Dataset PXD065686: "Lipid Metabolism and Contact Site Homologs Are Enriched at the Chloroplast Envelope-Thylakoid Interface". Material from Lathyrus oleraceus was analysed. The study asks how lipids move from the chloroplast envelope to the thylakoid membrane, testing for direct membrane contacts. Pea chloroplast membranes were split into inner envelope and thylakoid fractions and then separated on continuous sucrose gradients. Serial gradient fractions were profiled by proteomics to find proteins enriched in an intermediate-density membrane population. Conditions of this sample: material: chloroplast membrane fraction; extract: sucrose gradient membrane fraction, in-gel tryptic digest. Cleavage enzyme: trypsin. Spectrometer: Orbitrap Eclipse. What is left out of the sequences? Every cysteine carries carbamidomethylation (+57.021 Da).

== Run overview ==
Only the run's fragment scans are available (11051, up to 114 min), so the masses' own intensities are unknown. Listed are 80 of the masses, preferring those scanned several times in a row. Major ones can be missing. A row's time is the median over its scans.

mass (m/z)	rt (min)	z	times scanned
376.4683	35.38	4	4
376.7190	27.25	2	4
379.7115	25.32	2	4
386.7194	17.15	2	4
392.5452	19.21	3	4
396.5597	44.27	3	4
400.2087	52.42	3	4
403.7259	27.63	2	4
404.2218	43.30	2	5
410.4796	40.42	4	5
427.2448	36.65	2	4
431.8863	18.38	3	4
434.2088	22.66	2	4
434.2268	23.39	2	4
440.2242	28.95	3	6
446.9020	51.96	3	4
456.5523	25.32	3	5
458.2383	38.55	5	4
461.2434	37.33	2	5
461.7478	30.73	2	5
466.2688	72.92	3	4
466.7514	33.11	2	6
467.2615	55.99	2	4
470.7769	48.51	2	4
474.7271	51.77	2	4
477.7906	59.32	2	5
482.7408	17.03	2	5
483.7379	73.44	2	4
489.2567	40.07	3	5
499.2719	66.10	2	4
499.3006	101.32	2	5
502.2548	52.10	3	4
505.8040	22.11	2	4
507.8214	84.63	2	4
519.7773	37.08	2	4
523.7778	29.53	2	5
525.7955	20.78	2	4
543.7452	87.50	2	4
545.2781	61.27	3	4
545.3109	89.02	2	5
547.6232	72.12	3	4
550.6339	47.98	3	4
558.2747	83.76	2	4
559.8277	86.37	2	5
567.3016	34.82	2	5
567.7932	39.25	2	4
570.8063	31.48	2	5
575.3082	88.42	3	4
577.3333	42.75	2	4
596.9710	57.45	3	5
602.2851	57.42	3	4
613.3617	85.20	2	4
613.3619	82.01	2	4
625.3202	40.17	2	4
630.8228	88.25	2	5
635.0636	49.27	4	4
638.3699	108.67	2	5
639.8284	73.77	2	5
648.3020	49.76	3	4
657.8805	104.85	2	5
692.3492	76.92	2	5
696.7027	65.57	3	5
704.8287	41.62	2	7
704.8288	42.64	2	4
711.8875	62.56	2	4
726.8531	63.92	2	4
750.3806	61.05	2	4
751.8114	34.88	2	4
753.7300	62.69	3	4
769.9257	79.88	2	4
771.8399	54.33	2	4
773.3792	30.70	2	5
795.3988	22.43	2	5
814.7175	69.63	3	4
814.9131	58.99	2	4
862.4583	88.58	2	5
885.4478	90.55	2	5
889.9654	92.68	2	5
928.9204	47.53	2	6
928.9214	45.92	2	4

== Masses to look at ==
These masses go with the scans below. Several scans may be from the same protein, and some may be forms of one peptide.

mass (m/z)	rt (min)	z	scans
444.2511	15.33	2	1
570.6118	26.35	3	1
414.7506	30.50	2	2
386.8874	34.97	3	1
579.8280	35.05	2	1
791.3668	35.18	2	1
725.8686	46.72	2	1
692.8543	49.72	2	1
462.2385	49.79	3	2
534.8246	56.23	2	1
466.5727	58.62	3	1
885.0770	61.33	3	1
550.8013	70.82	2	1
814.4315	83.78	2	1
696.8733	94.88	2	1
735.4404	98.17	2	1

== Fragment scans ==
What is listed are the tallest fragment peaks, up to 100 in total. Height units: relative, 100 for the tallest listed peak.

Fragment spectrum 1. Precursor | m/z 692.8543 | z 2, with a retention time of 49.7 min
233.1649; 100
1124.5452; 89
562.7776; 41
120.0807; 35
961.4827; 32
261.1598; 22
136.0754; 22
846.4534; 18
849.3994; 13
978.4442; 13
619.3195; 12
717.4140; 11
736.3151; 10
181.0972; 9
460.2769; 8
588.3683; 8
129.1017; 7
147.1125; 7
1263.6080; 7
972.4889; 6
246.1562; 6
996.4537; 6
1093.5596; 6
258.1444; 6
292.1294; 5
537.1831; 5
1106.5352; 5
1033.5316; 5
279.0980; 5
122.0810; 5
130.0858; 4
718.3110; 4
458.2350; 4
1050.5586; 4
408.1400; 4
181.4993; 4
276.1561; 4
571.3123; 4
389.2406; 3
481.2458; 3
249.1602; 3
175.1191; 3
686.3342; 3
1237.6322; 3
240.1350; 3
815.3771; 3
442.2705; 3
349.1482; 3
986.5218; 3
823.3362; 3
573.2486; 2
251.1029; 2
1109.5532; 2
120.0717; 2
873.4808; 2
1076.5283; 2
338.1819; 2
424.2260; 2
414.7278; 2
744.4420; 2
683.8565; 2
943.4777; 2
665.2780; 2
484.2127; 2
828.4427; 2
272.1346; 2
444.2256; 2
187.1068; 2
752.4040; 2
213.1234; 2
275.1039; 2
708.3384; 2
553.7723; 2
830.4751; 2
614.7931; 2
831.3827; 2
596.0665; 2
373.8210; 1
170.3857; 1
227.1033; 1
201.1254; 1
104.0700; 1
Candidates:
* FIYDEEKALEK | high, 99%
Peak labels: 233.1649 a2, 1124.5452 y9, 562.7776 y9++, 120.0807 immonium F, 961.4827 y8, 261.1598 b2, 136.0754 immonium Y, 846.4534 y7, 619.3195 y10++, 717.4140 y6, 460.2769 y4, 588.3683 y5, 129.1017 y1-H2O, 147.1125 y1, 258.1444 y2-H2O, 537.1831 int. YDEE, 1106.5352 y9-H2O, 279.0980 int. YD, 130.0858 y1-NH3, 408.1400 int. YDE, 276.1561 y2, 389.2406 y3, 481.2458 y8++, 1237.6322 y10, 442.2705 y4-H2O, 251.1029 int. YD-CO, 1109.5532 b9, 424.2260 b3, 414.7278 y7-H2O++, 943.4777 y8-H2O, 828.4427 y7-H2O, 553.7723 y9-H2O++

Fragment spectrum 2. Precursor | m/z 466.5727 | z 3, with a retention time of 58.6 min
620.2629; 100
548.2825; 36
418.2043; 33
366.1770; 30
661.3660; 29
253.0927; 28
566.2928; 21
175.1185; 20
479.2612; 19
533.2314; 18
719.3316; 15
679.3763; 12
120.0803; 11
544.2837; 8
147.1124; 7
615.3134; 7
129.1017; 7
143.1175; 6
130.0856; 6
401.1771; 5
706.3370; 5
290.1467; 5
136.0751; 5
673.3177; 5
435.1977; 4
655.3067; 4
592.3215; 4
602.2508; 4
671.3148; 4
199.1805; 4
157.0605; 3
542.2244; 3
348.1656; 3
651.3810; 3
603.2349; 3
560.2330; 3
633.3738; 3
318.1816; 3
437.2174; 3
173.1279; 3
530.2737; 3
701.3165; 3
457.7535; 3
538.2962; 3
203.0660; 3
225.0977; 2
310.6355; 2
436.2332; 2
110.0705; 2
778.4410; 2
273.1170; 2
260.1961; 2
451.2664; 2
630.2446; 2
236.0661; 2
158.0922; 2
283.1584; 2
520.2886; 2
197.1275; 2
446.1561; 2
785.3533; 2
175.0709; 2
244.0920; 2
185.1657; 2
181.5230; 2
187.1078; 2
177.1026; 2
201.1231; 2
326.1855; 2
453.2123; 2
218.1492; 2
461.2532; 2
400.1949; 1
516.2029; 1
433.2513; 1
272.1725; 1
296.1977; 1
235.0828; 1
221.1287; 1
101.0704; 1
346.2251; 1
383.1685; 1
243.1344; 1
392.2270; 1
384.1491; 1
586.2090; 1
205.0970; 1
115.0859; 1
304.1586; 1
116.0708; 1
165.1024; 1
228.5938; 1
Candidates:
* DHLLSLVSDQDR | high, 99%
Peak labels: 620.2629 y5, 548.2825 b5-H2O, 418.2043 y3, 366.1770 b3, 661.3660 b6-H2O, 253.0927 b2, 566.2928 b5, 175.1185 y1, 479.2612 b4, 533.2314 y4, 719.3316 y6, 679.3763 b6, 401.1771 y3-NH3, 290.1467 y2, 602.2508 y5-H2O, 348.1656 b3-H2O, 651.3810 a6, 603.2349 y5-NH3, 173.1279 int. LS-CO, 701.3165 y6-H2O, 538.2962 a5, 203.0660 int. SD, 225.0977 a2, 310.6355 y5++, 110.0705 immonium H, 778.4410 b7, 273.1170 y2-NH3, 451.2664 a4, 158.0922 y1-NH3, 175.0709 int. SD-CO, 244.0920 int. DQ, 187.1078 int. VS, 201.1231 int. LS, 461.2532 b4-H2O, 400.1949 y3-H2O, 516.2029 y4-NH3, 235.0828 b2-H2O, 101.0704 immonium Q

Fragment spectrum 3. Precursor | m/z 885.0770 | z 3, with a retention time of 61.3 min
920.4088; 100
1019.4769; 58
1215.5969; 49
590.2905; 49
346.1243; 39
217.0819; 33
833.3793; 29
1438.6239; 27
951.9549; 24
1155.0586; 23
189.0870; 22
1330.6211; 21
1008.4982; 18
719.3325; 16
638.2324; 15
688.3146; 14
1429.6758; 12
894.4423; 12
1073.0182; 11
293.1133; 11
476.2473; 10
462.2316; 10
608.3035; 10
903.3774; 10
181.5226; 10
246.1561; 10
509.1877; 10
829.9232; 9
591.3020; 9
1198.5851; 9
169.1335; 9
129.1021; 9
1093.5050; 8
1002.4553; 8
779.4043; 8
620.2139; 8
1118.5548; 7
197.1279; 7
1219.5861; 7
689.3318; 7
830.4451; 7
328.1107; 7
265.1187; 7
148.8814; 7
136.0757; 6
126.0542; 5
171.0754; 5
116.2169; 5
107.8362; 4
Candidates:
* SEEYEIDETKVDPVVSNEGASEAR | high, 99%
Peak labels: 920.4088 y9, 1019.4769 y10, 1215.5969 y12, 590.2905 y6, 346.1243 b3, 217.0819 b2, 833.3793 y8, 1438.6239 b12, 951.9549 y18++, 189.0870 a2, 1330.6211 y13, 1008.4982 y19++, 719.3325 y7, 638.2324 b5, 894.4423 y17++, 1073.0182 y20++, 293.1133 int. EY, 462.2316 y4, 608.3035 y12++, 903.3774 y9-NH3, 246.1561 y2, 509.1877 b4, 829.9232 y16++, 169.1335 int. PV-CO, 1002.4553 y10-NH3, 779.4043 y15++, 1118.5548 y11, 197.1279 int. PV, 328.1107 b3-H2O, 265.1187 int. EY-CO, 136.0757 immonium Y

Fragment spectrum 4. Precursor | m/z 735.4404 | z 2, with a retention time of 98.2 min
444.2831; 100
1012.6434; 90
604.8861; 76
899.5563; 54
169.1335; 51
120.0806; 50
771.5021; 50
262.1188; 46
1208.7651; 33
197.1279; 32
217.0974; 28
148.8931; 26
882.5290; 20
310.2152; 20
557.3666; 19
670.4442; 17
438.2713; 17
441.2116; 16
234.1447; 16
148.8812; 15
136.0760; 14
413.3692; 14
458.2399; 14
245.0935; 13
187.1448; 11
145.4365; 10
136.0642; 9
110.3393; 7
Candidates:
* FNPVIQTLLPLSK | high, 99%
Peak labels: 444.2831 y4, 1012.6434 y9, 604.8861 y11++, 899.5563 y8, 169.1335 int. PV-CO, 120.0806 immonium F, 771.5021 y7, 262.1188 b2, 1208.7651 y11, 197.1279 int. PV, 882.5290 y8-NH3, 310.2152 int. PVI, 557.3666 y5, 670.4442 y6, 438.2713 int. PVIQ, 441.2116 b4-NH3, 234.1447 y2, 458.2399 b4, 245.0935 b2-NH3

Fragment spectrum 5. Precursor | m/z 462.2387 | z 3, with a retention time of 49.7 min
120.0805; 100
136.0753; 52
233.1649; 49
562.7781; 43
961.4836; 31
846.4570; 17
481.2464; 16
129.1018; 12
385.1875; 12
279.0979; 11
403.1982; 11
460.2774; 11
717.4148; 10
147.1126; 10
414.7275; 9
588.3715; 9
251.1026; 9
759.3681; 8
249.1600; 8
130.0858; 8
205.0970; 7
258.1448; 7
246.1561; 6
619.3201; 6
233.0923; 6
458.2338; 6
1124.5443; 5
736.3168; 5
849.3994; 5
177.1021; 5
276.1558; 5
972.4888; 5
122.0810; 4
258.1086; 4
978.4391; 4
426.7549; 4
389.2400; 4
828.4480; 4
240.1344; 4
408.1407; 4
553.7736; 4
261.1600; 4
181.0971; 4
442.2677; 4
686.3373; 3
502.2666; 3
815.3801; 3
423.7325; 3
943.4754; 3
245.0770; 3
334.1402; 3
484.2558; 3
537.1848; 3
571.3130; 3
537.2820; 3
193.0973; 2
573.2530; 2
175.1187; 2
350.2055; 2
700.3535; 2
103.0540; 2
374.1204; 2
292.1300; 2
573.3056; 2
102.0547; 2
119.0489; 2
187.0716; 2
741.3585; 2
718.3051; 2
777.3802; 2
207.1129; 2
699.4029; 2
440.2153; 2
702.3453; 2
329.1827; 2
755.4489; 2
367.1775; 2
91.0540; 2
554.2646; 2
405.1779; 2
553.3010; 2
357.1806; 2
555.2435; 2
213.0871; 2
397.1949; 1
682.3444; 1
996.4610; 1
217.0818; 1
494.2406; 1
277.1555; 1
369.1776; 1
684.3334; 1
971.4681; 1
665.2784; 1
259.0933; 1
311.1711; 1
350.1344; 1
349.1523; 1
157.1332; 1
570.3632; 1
Same neutral mass as scan 1, in a different charge state and at about the same time. Shared peaks include that scan's y5, y6, y7, y8, y8++, y9, y9++ and y10++.
Candidates:
* FIYDEEKALEK | high, 99%
Peak labels: 120.0805 immonium F, 136.0753 immonium Y, 233.1649 a2, 562.7781 y9++, 961.4836 y8, 846.4570 y7, 481.2464 y8++, 129.1018 y1-H2O, 279.0979 int. YD, 460.2774 y4, 717.4148 y6, 147.1126 y1, 414.7275 y7-H2O++, 588.3715 y5, 251.1026 int. YD-CO, 249.1600 int. IY-CO, 130.0858 y1-NH3, 258.1448 y2-H2O, 619.3201 y10++, 1124.5443 y9, 276.1558 y2, 389.2400 y3, 828.4480 y7-H2O, 408.1407 int. YDE, 553.7736 y9-H2O++, 261.1600 b2, 442.2677 y4-H2O, 423.7325 y7++, 943.4754 y8-H2O, 245.0770 int. DE, 537.1848 int. YDEE, 350.2055 y6-H2O++, 374.1204 int. DEE, 102.0547 immonium E, 699.4029 y6-H2O, 329.1827 int. EKA, 554.2646 y9-NH3++, 996.4610 b8, 217.0818 int. DE-CO, 277.1555 int. IY, 259.0933 int. EE, 311.1711 int. EKA-H2O, 570.3632 y5-H2O

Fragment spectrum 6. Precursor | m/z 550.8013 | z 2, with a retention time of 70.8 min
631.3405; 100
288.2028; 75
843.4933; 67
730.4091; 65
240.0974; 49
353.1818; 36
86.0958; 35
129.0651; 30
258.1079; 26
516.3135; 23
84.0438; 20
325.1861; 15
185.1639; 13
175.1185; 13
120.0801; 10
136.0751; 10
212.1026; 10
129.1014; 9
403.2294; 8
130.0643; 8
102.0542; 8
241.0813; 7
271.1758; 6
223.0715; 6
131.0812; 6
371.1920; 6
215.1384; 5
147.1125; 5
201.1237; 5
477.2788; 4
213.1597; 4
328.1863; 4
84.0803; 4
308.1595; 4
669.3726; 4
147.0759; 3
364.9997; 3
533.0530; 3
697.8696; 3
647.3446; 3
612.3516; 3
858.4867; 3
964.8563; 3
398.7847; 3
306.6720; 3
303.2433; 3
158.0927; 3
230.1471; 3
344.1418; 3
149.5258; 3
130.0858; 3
Candidates:
* EQLVDLDLR | high, 99%
Peak labels: 631.3405 y5, 288.2028 y2, 843.4933 y7, 730.4091 y6, 240.0974 b2-H2O, 353.1818 b3-H2O, 86.0958 immonium L/I, 258.1079 b2, 516.3135 y4, 84.0438 immonium E-H2O, 185.1639 int. LV-CO, 175.1185 y1, 403.2294 y3, 102.0542 a1, 241.0813 b2-NH3, 271.1758 y2-NH3, 371.1920 b3, 477.2788 y8-H2O++, 213.1597 int. LV, 328.1863 int. LVD, 158.0927 y1-NH3

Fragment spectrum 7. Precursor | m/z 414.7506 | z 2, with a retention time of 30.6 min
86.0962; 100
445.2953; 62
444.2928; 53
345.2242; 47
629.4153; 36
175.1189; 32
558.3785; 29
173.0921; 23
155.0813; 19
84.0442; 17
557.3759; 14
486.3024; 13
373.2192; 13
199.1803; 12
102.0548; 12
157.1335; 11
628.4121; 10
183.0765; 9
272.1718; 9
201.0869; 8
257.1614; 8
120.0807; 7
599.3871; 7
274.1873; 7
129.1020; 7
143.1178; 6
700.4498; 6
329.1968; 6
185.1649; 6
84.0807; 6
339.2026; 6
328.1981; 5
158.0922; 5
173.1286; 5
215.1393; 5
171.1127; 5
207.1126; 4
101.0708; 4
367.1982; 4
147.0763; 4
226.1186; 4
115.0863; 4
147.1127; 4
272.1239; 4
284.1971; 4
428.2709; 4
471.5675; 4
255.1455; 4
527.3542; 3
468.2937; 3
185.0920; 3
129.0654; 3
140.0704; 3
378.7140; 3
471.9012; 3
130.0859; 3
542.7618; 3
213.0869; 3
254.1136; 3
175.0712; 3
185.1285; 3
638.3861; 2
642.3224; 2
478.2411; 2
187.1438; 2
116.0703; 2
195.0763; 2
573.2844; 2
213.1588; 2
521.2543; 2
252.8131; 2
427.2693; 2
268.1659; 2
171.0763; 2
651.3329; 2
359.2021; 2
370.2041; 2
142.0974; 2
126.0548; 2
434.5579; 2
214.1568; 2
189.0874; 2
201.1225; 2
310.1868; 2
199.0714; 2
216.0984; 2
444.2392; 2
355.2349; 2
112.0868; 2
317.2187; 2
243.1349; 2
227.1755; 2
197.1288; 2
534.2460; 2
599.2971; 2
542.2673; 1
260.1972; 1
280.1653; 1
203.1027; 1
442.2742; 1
Candidates:
* EAALVAVR | high, 99%
Peak labels: 86.0962 immonium L/I, 444.2928 y4, 345.2242 y3, 175.1189 y1, 173.0921 a2, 84.0442 immonium E-H2O, 557.3759 y5, 102.0548 a1, 157.1335 int. AL-CO, 628.4121 y6, 183.0765 b2-H2O, 201.0869 b2, 257.1614 y2-NH3, 274.1873 y2, 143.1178 int. VA-CO, 185.1649 int. LV-CO, 328.1981 y3-NH3, 158.0922 y1-NH3, 171.1127 int. VA, 367.1982 b4-H2O, 272.1239 b3, 284.1971 int. ALV, 254.1136 b3-H2O, 185.1285 int. AL, 213.1588 int. LV, 427.2693 y4-NH3, 355.2349 int. AALV, 112.0868 immonium R-NH3

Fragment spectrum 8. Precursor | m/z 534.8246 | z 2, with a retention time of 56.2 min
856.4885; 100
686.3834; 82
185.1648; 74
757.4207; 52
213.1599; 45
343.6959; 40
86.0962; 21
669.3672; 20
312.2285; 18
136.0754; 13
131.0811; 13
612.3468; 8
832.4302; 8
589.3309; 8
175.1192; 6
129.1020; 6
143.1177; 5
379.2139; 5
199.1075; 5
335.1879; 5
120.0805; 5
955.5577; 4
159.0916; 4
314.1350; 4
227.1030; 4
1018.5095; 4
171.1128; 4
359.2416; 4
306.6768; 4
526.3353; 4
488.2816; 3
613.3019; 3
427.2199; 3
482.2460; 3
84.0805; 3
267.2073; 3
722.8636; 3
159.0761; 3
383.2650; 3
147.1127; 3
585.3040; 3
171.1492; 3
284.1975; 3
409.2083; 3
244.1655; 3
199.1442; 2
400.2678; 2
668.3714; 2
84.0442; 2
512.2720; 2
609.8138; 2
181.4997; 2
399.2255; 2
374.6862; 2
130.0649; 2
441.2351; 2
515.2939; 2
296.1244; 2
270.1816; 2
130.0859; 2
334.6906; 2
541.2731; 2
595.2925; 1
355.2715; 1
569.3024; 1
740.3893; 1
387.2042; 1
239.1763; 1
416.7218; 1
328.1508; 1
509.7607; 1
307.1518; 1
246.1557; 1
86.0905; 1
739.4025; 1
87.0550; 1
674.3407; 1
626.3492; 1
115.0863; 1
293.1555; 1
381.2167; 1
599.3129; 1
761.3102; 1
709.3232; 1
Candidates:
* LVVAPTELAR | high, 99%
Peak labels: 856.4885 y8, 686.3834 y6, 185.1648 a2, 757.4207 y7, 213.1599 b2, 343.6959 y6++, 86.0962 immonium L/I, 312.2285 b3, 589.3309 y5, 175.1192 y1, 143.1177 int. VA-CO, 379.2139 y7++, 199.1075 int. PT, 955.5577 y9, 171.1128 int. VA, 359.2416 y3, 488.2816 y4, 383.2650 b4, 171.1492 int. VV-CO, 199.1442 int. VV, 668.3714 y6-H2O, 84.0442 immonium E-H2O, 512.2720 int. PTELA, 441.2351 int. PTEL, 270.1816 int. VVA, 334.6906 y6-H2O++, 355.2715 a4, 740.3893 y7-NH3, 328.1508 int. PTE, 246.1557 y2
Looks chimeric with: SAPESIWYGPDRPK/3 at m/z 534.94, with 147.1127 y1, 159.0761 b2, 244.1655 y2, 400.2678 y3, 515.2939 y4, 612.3468 y5, 669.3672 y6, 832.4302 y7, 1018.5095 y8

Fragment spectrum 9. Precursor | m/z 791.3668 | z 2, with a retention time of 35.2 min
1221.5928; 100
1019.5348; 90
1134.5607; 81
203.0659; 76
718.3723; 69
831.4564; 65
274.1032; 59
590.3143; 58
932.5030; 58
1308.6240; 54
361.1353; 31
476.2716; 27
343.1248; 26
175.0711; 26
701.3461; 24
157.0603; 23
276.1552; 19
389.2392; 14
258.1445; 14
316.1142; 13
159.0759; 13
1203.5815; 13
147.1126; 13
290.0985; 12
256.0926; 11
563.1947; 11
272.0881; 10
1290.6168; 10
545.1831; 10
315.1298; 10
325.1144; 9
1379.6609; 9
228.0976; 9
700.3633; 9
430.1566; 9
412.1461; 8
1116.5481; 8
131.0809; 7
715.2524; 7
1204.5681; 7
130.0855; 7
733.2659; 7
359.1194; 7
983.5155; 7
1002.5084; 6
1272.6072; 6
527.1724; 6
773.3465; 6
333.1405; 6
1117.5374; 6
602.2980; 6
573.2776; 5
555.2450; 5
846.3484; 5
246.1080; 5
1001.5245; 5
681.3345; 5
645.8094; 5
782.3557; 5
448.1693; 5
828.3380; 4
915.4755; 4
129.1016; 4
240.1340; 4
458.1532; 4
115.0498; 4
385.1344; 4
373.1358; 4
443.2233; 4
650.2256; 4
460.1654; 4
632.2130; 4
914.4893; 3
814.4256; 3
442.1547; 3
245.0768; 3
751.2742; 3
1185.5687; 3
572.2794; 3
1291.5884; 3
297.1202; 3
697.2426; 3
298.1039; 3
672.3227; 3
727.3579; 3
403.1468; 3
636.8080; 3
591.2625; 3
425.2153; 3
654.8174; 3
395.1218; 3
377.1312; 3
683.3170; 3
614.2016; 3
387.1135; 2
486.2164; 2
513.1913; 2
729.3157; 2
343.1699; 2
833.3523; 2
Candidates:
* SDASSDSTLQNSLEK | high, 99%
Peak labels: 1221.5928 y11, 1019.5348 y9, 1134.5607 y10, 203.0659 b2, 718.3723 y6, 831.4564 y7, 274.1032 b3, 590.3143 y5, 932.5030 y8, 1308.6240 y12, 361.1353 b4, 476.2716 y4, 343.1248 b4-H2O, 175.0711 a2, 701.3461 y6-NH3, 276.1552 y2, 389.2392 y3, 258.1445 y2-H2O, 159.0759 int. AS, 1203.5815 y11-H2O, 147.1126 y1, 290.0985 int. SSD, 256.0926 b3-H2O, 563.1947 b6, 272.0881 int. SSD-H2O, 1290.6168 y12-H2O, 545.1831 b6-H2O, 1379.6609 y13, 700.3633 y6-H2O, 430.1566 b5-H2O, 1116.5481 y10-H2O, 131.0809 int. AS-CO, 1204.5681 y11-NH3, 130.0855 y1-NH3, 733.2659 b8-H2O, 1002.5084 y9-NH3, 333.1405 a4, 1117.5374 y10-NH3, 602.2980 y11-H2O++, 846.3484 b9-H2O, 246.1080 a3, 1001.5245 y9-H2O, 681.3345 y13-H2O++, 645.8094 y12-H2O++, 782.3557 precursor-H2O++, 448.1693 b5, 915.4755 y8-NH3, 129.1016 y1-H2O, 443.2233 int. LQNS, 650.2256 b7, 632.2130 b7-H2O, 914.4893 y8-H2O, 814.4256 y7-NH3, 751.2742 b8, 1291.5884 y12-NH3, 654.8174 y12++, 377.1312 int. SSDS

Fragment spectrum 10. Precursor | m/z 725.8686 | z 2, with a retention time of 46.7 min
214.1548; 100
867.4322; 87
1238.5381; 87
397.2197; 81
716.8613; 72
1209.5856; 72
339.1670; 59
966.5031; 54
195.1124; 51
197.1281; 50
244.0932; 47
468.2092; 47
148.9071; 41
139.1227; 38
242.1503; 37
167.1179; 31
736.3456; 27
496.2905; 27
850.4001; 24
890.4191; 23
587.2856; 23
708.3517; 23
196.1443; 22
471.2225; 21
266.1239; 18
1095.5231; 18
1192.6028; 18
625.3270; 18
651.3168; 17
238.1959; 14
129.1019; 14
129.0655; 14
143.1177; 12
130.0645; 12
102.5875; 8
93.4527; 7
Candidates:
* QINEVNQEVHQI | high, 99%
Peak labels: 214.1548 a2, 867.4322 y7, 397.2197 y3, 716.8613 precursor-H2O++, 1209.5856 y10, 339.1670 b3-NH3, 966.5031 y8, 244.0932 int. NE, 468.2092 b4-NH3, 242.1503 b2, 496.2905 y4, 850.4001 y7-NH3, 587.2856 b10-H2O++, 471.2225 int. EVNQ, 266.1239 int. HQ, 625.3270 y5, 651.3168 b11-H2O++

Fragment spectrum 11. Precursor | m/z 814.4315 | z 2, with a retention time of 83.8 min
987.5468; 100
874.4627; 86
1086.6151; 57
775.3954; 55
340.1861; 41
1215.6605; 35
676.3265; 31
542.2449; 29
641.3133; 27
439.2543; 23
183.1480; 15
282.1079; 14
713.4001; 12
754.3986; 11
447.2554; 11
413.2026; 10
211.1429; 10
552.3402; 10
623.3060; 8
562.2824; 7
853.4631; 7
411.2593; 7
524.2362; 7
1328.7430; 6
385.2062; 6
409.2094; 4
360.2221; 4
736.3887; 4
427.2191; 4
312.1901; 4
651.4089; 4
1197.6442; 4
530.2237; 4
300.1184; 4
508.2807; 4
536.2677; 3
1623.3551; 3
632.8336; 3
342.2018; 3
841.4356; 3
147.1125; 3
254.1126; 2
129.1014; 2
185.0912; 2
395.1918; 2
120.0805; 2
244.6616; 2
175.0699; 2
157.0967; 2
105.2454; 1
Candidates:
* DSPLEVIVVNDSGGVK | high, 99%
Peak labels: 987.5468 y10, 874.4627 y9, 1086.6151 y11, 775.3954 y8, 340.1861 int. PLE, 1215.6605 y12, 676.3265 y7, 542.2449 b5, 641.3133 b6, 439.2543 int. PLEV, 183.1480 int. PL-CO, 282.1079 b3-H2O, 713.4001 y14++, 754.3986 b7, 447.2554 y5, 413.2026 b4, 211.1429 int. PL, 552.3402 int. PLEVI, 623.3060 b6-H2O, 562.2824 y6, 853.4631 b8, 524.2362 b5-H2O, 1328.7430 y13, 385.2062 a4, 360.2221 y4, 736.3887 b7-H2O, 427.2191 int. SPLE, 651.4089 int. PLEVIV, 1197.6442 y12-H2O, 300.1184 b3, 342.2018 int. LEV, 147.1125 y1, 129.1014 y1-H2O, 185.0912 int. SP, 395.1918 b4-H2O, 175.0699 a2, 157.0967 int. GV

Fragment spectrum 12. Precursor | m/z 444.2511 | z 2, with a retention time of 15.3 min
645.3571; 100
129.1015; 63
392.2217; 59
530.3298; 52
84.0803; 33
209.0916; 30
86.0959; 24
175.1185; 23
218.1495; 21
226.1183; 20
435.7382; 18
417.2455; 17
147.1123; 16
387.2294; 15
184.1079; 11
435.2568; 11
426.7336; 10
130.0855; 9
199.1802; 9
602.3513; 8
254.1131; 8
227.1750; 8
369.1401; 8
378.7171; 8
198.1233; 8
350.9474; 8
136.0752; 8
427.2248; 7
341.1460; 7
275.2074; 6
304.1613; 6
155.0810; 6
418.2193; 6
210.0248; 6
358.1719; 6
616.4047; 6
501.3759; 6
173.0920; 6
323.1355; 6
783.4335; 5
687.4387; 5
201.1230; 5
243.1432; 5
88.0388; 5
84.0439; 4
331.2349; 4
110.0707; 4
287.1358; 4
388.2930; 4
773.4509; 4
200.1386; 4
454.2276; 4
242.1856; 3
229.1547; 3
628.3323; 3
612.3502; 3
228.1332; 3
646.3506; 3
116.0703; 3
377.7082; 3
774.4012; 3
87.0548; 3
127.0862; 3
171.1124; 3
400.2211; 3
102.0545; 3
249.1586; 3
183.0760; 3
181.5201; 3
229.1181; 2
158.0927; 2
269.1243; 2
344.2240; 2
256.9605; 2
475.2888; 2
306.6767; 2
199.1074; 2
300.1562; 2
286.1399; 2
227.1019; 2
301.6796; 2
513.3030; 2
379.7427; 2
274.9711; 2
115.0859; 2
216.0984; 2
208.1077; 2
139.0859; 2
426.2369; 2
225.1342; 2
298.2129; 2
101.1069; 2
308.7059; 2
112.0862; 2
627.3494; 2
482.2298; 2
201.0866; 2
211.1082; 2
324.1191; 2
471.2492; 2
Candidates:
* NKDLLER | high, 99%
Peak labels: 645.3571 y5, 530.3298 y4, 84.0803 immonium K-NH3, 86.0959 immonium L/I, 175.1185 y1, 226.1183 b2-NH3, 435.7382 precursor-NH3++, 417.2455 y3, 387.2294 y6++, 378.7171 y6-NH3++, 341.1460 b3-NH3, 304.1613 y2, 358.1719 b3, 243.1432 b2, 88.0388 immonium D, 84.0439 immonium E-H2O, 287.1358 y2-NH3, 773.4509 y6, 454.2276 b4-NH3, 628.3323 y5-NH3, 87.0548 a1, 400.2211 y3-NH3, 102.0545 immonium E, 158.0927 y1-NH3, 513.3030 y4-NH3, 225.1342 b2-H2O, 101.1069 immonium K, 112.0862 immonium R-NH3, 627.3494 y5-H2O
Looks chimeric with: EAADIIKK/2 at m/z 444.26, with 147.1123 y1, 201.0866 b2, 275.2074 y2, 388.2930 y3, 501.3759 y4, 616.4047 y5, 687.4387 y6

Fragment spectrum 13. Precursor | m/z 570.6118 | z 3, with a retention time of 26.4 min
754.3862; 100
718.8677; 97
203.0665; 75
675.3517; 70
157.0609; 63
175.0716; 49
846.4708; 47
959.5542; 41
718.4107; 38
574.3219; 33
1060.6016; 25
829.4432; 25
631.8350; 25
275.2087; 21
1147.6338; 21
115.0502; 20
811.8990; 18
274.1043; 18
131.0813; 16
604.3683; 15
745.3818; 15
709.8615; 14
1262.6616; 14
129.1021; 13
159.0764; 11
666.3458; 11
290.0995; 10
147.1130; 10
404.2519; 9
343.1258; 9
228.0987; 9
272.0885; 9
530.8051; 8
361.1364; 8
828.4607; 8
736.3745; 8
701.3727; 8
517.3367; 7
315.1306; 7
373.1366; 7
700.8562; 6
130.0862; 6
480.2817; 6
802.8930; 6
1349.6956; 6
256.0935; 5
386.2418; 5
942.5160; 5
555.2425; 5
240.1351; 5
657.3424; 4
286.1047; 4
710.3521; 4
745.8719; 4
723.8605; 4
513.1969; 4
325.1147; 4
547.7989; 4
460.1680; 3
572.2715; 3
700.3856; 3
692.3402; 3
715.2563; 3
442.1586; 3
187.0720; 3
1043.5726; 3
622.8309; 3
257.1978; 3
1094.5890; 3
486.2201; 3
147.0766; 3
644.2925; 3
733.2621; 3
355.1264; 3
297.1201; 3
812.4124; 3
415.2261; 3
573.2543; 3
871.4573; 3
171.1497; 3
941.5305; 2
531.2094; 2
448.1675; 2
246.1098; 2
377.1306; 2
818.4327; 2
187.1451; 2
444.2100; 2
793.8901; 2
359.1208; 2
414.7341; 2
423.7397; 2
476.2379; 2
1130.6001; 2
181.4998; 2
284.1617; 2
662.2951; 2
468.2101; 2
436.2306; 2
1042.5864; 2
Compared with scan 9, this peptide measures about 128.09 Da heavier. Shared peaks include scan 9's b2, b3, b4, b5 and y1. Moved by the same mass: that scan's y2 to 404.2519 (y3 here), y3 to 517.3367 (y4 here), y4 to 604.3683 (y5 here), y5 to 718.4107 (y6 here), y6 to 846.4708 (y7 here).
Candidates:
* SDASSDSTLQNSLEKK | high, 99%
Peak labels: 754.3862 y14++, 718.8677 y13++, 203.0665 b2, 675.3517 y12++, 175.0716 a2, 846.4708 y7, 959.5542 y8, 718.4107 y6, 574.3219 y10++, 1060.6016 y9, 829.4432 y7-NH3, 631.8350 y11++, 275.2087 y2, 1147.6338 y10, 811.8990 y15++, 274.1043 b3, 131.0813 int. AS-CO, 604.3683 y5, 745.3818 y14-H2O++, 709.8615 y13-H2O++, 1262.6616 y11, 129.1021 y1-H2O, 159.0764 int. AS, 666.3458 y12-H2O++, 290.0995 int. SSD, 147.1130 y1, 404.2519 y3, 343.1258 b4-H2O, 272.0885 int. SSD-H2O, 530.8051 y9++, 361.1364 b4, 828.4607 y7-H2O, 517.3367 y4, 130.0862 y1-NH3, 480.2817 y8++, 802.8930 y15-H2O++, 1349.6956 y12, 256.0935 b3-H2O, 386.2418 y3-H2O, 710.3521 y13-NH3++, 745.8719 y14-NH3++, 187.0720 int. DA, 1043.5726 y9-NH3, 622.8309 y11-H2O++, 257.1978 y2-H2O, 733.2621 b8-H2O, 415.2261 y7-NH3++, 448.1675 b5, 246.1098 a3, 377.1306 int. SSDS, 444.2100 int. NSLE, 414.7341 y7-H2O++, 423.7397 y7++, 1130.6001 y10-NH3, 1042.5864 y9-H2O

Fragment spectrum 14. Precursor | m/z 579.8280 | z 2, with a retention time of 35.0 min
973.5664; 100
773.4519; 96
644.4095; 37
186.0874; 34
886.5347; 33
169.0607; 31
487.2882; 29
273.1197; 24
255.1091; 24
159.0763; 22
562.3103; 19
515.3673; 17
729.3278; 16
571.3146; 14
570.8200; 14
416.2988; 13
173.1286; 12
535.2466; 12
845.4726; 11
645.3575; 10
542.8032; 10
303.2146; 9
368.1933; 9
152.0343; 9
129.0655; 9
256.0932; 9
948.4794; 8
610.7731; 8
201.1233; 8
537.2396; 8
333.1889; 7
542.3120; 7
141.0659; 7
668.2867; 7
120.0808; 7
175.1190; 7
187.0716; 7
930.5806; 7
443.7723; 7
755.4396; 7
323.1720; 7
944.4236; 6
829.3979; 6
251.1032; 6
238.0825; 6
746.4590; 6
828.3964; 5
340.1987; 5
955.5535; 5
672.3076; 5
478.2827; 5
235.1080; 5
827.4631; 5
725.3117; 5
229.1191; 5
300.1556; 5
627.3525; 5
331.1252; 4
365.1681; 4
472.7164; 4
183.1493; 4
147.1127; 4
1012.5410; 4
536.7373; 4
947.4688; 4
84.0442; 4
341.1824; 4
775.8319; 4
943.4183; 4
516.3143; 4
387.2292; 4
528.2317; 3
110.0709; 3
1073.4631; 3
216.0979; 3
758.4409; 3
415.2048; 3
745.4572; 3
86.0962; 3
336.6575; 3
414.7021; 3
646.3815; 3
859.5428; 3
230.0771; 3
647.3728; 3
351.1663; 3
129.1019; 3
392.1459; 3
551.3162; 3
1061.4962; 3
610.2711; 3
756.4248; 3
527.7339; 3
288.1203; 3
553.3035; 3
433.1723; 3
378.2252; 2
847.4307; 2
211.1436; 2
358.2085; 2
Candidates:
* GQSIEEVLRK | high, 99%
Peak labels: 973.5664 y8, 773.4519 y6, 644.4095 y5, 186.0874 b2, 886.5347 y7, 169.0607 b2-NH3, 487.2882 y8++, 273.1197 b3, 255.1091 b3-H2O, 515.3673 y4, 571.3146 precursor-NH3++, 570.8200 precursor-H2O++, 416.2988 y3, 173.1286 int. SI-CO, 542.8032 y9-NH3++, 303.2146 y2, 368.1933 b4-H2O, 256.0932 b3-NH3, 201.1233 int. SI, 542.3120 y9-H2O++, 443.7723 y7++, 755.4396 y6-H2O, 955.5535 y8-H2O, 478.2827 y8-H2O++, 229.1191 int. EV, 147.1127 y1, 1012.5410 b9, 84.0442 immonium E-H2O, 387.2292 y6++, 216.0979 int. QS, 86.0962 immonium L/I, 129.1019 y1-H2O, 551.3162 y9++, 756.4248 y6-NH3, 378.2252 y6-H2O++
Looks chimeric with: DATNDFEDVGHSDSAR/3 at m/z 579.24, with 175.1190 y1, 187.0716 b2, 288.1203 b3, 333.1889 y3, 535.2466 y5, 672.3076 y6, 729.3278 y7, 828.3964 y8, 943.4183 y9

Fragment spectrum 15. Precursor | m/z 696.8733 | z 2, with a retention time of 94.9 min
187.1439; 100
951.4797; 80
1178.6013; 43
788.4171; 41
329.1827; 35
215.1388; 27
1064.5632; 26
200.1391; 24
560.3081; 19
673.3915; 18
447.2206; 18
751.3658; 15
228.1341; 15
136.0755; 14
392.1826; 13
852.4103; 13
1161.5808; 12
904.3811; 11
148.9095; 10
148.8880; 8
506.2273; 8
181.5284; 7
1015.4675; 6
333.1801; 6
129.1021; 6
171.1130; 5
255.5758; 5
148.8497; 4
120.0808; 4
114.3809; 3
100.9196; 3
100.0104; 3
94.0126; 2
Candidates:
* TLNLYDILNADK | high, 99%
Peak labels: 187.1439 a2, 951.4797 y8, 1178.6013 y10, 788.4171 y7, 329.1827 b3, 215.1388 b2, 1064.5632 y9, 200.1391 int. LN-CO, 560.3081 y5, 673.3915 y6, 447.2206 y4, 228.1341 int. LN, 136.0755 immonium Y, 392.1826 int. LYD, 1161.5808 y10-NH3, 506.2273 int. NLYD, 333.1801 y3, 129.1021 y1-H2O

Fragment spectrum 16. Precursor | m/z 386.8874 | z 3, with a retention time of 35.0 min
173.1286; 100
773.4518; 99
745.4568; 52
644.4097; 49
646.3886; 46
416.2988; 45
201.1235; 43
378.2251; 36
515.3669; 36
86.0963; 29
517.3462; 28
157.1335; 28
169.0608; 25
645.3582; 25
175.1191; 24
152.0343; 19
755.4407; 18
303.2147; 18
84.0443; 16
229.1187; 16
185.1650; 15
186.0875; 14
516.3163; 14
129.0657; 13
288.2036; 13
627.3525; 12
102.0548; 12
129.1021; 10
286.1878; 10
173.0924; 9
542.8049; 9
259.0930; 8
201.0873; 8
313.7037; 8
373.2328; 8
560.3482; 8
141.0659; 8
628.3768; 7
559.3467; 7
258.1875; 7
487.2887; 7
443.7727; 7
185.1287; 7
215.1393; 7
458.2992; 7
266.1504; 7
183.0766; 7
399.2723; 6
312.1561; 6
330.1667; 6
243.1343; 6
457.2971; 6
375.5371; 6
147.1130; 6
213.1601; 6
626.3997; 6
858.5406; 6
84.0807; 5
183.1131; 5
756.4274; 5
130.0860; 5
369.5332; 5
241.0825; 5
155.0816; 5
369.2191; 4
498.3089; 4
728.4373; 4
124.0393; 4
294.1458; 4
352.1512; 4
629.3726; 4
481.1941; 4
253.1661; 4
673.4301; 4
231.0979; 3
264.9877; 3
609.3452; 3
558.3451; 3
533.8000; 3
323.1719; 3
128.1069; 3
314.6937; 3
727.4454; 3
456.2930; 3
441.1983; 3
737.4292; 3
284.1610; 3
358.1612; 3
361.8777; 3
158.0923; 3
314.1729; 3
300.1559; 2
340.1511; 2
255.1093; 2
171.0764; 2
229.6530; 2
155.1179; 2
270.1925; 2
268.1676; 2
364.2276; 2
Same neutral mass as scan 14, in a different charge state and at about the same time. Shared peaks include that scan's y1, y2, y3, y4, y5, y6, y7++ and y8++.
Candidates:
* GQSIEEVLRK | high, 99%
Peak labels: 773.4518 y6, 644.4097 y5, 416.2988 y3, 378.2251 y6-H2O++, 515.3669 y4, 86.0963 immonium L/I, 169.0608 b2-NH3, 755.4407 y6-H2O, 303.2147 y2, 84.0443 immonium E-H2O, 186.0875 b2, 102.0548 immonium E, 129.1021 y1-H2O, 286.1878 y2-NH3, 542.8049 y9-NH3++, 313.7037 y5-H2O++, 258.1875 y4++, 487.2887 y8++, 443.7727 y7++, 399.2723 y3-NH3, 312.1561 int. SIE-H2O, 330.1667 int. SIE, 147.1130 y1, 626.3997 y5-H2O, 84.0807 immonium K-NH3, 756.4274 y6-NH3, 130.0860 y1-NH3, 358.1612 int. EEV, 158.0923 a2, 340.1511 int. EEV-H2O, 255.1093 b3-H2O
Looks chimeric with: VEAIVETIKR/3 at m/z 386.57, with 175.1191 y1, 229.1187 b2, 300.1559 b3, 517.3462 y4, 646.3886 y5, 745.4568 y6, 858.5406 y7

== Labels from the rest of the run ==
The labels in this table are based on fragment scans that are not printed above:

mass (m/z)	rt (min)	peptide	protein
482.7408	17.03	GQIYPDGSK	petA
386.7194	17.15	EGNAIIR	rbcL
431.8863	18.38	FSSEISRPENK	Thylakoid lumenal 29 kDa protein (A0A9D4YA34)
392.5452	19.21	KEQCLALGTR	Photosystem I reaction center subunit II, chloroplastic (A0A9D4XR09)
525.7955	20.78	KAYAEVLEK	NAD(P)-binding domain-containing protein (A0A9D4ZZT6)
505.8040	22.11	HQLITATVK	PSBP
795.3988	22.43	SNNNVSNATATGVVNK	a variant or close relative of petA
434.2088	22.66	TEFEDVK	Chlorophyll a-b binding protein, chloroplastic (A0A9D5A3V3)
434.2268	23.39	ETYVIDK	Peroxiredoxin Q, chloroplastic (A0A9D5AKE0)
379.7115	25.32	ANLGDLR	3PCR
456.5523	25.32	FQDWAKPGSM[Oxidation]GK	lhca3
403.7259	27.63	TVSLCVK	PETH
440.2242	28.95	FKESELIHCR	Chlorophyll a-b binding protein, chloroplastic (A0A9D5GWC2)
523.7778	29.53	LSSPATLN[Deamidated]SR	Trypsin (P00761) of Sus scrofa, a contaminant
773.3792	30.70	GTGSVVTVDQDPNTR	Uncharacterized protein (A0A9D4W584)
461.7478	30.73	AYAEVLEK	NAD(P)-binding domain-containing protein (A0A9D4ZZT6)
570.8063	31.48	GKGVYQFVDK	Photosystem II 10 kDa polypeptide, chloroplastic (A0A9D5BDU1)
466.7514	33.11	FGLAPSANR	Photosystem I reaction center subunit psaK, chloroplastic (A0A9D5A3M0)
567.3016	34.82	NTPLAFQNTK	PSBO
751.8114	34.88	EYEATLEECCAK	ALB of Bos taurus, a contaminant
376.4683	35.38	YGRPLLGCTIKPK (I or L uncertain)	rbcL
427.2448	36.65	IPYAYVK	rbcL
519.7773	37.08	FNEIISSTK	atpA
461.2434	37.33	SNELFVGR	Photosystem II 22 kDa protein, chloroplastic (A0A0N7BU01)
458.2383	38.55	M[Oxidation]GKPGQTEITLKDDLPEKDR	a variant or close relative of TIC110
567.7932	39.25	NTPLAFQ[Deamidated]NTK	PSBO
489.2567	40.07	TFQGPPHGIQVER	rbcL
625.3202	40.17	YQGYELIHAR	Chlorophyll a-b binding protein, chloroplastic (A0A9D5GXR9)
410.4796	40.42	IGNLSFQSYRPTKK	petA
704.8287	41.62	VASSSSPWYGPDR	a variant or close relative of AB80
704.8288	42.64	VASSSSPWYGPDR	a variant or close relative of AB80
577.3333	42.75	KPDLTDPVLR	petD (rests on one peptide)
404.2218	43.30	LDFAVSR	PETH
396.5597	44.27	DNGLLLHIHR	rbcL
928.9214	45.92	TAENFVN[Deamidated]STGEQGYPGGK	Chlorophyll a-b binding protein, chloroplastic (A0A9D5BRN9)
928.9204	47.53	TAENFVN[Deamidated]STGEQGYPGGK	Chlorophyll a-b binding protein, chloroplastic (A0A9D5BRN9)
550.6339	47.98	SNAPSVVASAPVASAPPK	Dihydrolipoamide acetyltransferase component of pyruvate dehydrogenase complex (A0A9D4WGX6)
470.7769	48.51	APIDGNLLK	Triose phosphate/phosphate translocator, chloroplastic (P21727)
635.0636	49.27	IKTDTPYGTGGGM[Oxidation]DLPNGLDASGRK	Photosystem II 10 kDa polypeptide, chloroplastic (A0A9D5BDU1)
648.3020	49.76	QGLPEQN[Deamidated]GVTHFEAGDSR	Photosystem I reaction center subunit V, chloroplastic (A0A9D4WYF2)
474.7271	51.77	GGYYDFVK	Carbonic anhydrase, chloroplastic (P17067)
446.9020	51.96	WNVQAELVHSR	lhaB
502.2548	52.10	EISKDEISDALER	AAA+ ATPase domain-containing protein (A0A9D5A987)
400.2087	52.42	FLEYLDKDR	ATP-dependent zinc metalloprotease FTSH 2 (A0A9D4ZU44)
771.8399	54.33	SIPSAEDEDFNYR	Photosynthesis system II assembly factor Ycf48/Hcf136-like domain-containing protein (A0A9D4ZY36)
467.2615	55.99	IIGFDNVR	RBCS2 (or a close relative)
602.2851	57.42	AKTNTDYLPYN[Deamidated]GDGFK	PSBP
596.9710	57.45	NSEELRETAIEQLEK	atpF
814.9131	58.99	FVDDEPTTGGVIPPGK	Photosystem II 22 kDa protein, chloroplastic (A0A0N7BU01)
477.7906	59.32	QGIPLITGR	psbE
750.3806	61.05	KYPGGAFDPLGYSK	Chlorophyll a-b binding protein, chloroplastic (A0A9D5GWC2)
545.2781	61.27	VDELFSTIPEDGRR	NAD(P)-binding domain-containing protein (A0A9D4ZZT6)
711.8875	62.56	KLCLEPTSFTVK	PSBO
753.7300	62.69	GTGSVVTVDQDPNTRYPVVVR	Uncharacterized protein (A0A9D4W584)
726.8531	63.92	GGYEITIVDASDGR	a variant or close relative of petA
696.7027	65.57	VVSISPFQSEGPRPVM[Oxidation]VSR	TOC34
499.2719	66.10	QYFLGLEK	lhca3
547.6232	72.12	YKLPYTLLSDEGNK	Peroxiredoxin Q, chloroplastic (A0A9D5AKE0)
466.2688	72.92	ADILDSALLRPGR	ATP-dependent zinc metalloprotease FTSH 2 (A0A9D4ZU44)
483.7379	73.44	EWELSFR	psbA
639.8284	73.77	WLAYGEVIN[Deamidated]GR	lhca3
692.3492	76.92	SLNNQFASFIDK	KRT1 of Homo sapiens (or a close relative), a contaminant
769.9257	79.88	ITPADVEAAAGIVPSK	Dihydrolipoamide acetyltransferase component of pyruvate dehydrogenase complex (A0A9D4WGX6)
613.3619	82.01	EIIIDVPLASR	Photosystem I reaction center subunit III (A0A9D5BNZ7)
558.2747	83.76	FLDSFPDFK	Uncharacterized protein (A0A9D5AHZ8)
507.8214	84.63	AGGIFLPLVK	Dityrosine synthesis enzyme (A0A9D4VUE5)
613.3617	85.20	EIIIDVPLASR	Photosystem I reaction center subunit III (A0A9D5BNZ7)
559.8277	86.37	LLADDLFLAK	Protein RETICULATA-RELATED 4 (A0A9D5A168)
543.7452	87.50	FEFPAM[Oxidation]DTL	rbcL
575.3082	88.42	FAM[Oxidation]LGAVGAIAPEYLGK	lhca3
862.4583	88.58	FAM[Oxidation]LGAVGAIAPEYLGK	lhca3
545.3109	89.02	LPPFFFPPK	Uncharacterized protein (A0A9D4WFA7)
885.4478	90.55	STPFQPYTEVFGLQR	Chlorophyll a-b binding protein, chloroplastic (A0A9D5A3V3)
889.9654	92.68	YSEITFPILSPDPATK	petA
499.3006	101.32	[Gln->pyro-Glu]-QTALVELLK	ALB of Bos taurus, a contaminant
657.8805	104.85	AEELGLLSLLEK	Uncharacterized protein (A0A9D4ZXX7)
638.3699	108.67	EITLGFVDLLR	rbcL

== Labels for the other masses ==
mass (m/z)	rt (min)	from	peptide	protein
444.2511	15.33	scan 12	NKDLLER	Smr domain-containing protein (A0A9D4XCW5)
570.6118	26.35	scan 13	SDASSDSTLQNSLEKK	Lipoyl-binding domain-containing protein (A0A9D5ADS7)
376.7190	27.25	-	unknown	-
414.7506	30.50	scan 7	EAALVAVR	Inactive ATP-dependent zinc metalloprotease FTSHI 1 (A0A9D4VH19)
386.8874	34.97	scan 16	GQSIEEVLRK	Uncharacterized protein (A0A9D5A426)
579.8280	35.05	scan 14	GQSIEEVLRK	Uncharacterized protein (A0A9D5A426)
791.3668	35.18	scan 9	SDASSDSTLQNSLEK	Lipoyl-binding domain-containing protein (A0A9D5ADS7)
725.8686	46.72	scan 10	QINEVNQEVHQI	Transmembrane protein (A0A9D4ZTS6)
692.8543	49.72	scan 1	FIYDEEKALEK	glyceraldehyde-3-phosphate dehydrogenase (NADP(+)) (phosphorylating) (A0A9D4WKT7)
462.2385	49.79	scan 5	FIYDEEKALEK	glyceraldehyde-3-phosphate dehydrogenase (NADP(+)) (phosphorylating) (A0A9D4WKT7)
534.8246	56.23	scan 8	LVVAPTELAR	ATP-dependent zinc metalloprotease FTSH 9 (A0A9D4WTE8)
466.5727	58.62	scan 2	DHLLSLVSDQDR	Plastid-lipid-associated protein 11 (A0A9D4Y424)
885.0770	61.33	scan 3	SEEYEIDETKVDPVVSNEGASEAR	Ascorbate transporter (A0A9D4XX09)
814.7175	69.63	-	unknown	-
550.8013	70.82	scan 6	EQLVDLDLR	rpoC1
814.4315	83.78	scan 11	DSPLEVIVVNDSGGVK	GAPB
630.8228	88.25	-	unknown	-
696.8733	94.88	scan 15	TLNLYDILNADK	Large ribosomal subunit protein uL4c (A0A9D4XMU7)
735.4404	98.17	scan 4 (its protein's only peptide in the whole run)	FNPVIQTLLPLSK	a variant or close relative of F-ATPase gamma subunit (A0A9D5BP16) (rests on one peptide)

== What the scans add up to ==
- Scans 9 and 13: 2 peptides of Lipoyl-binding domain-containing protein (KIW84_053832, A0A9D5ADS7). These scans cover residues 89-104 of its 300 residues.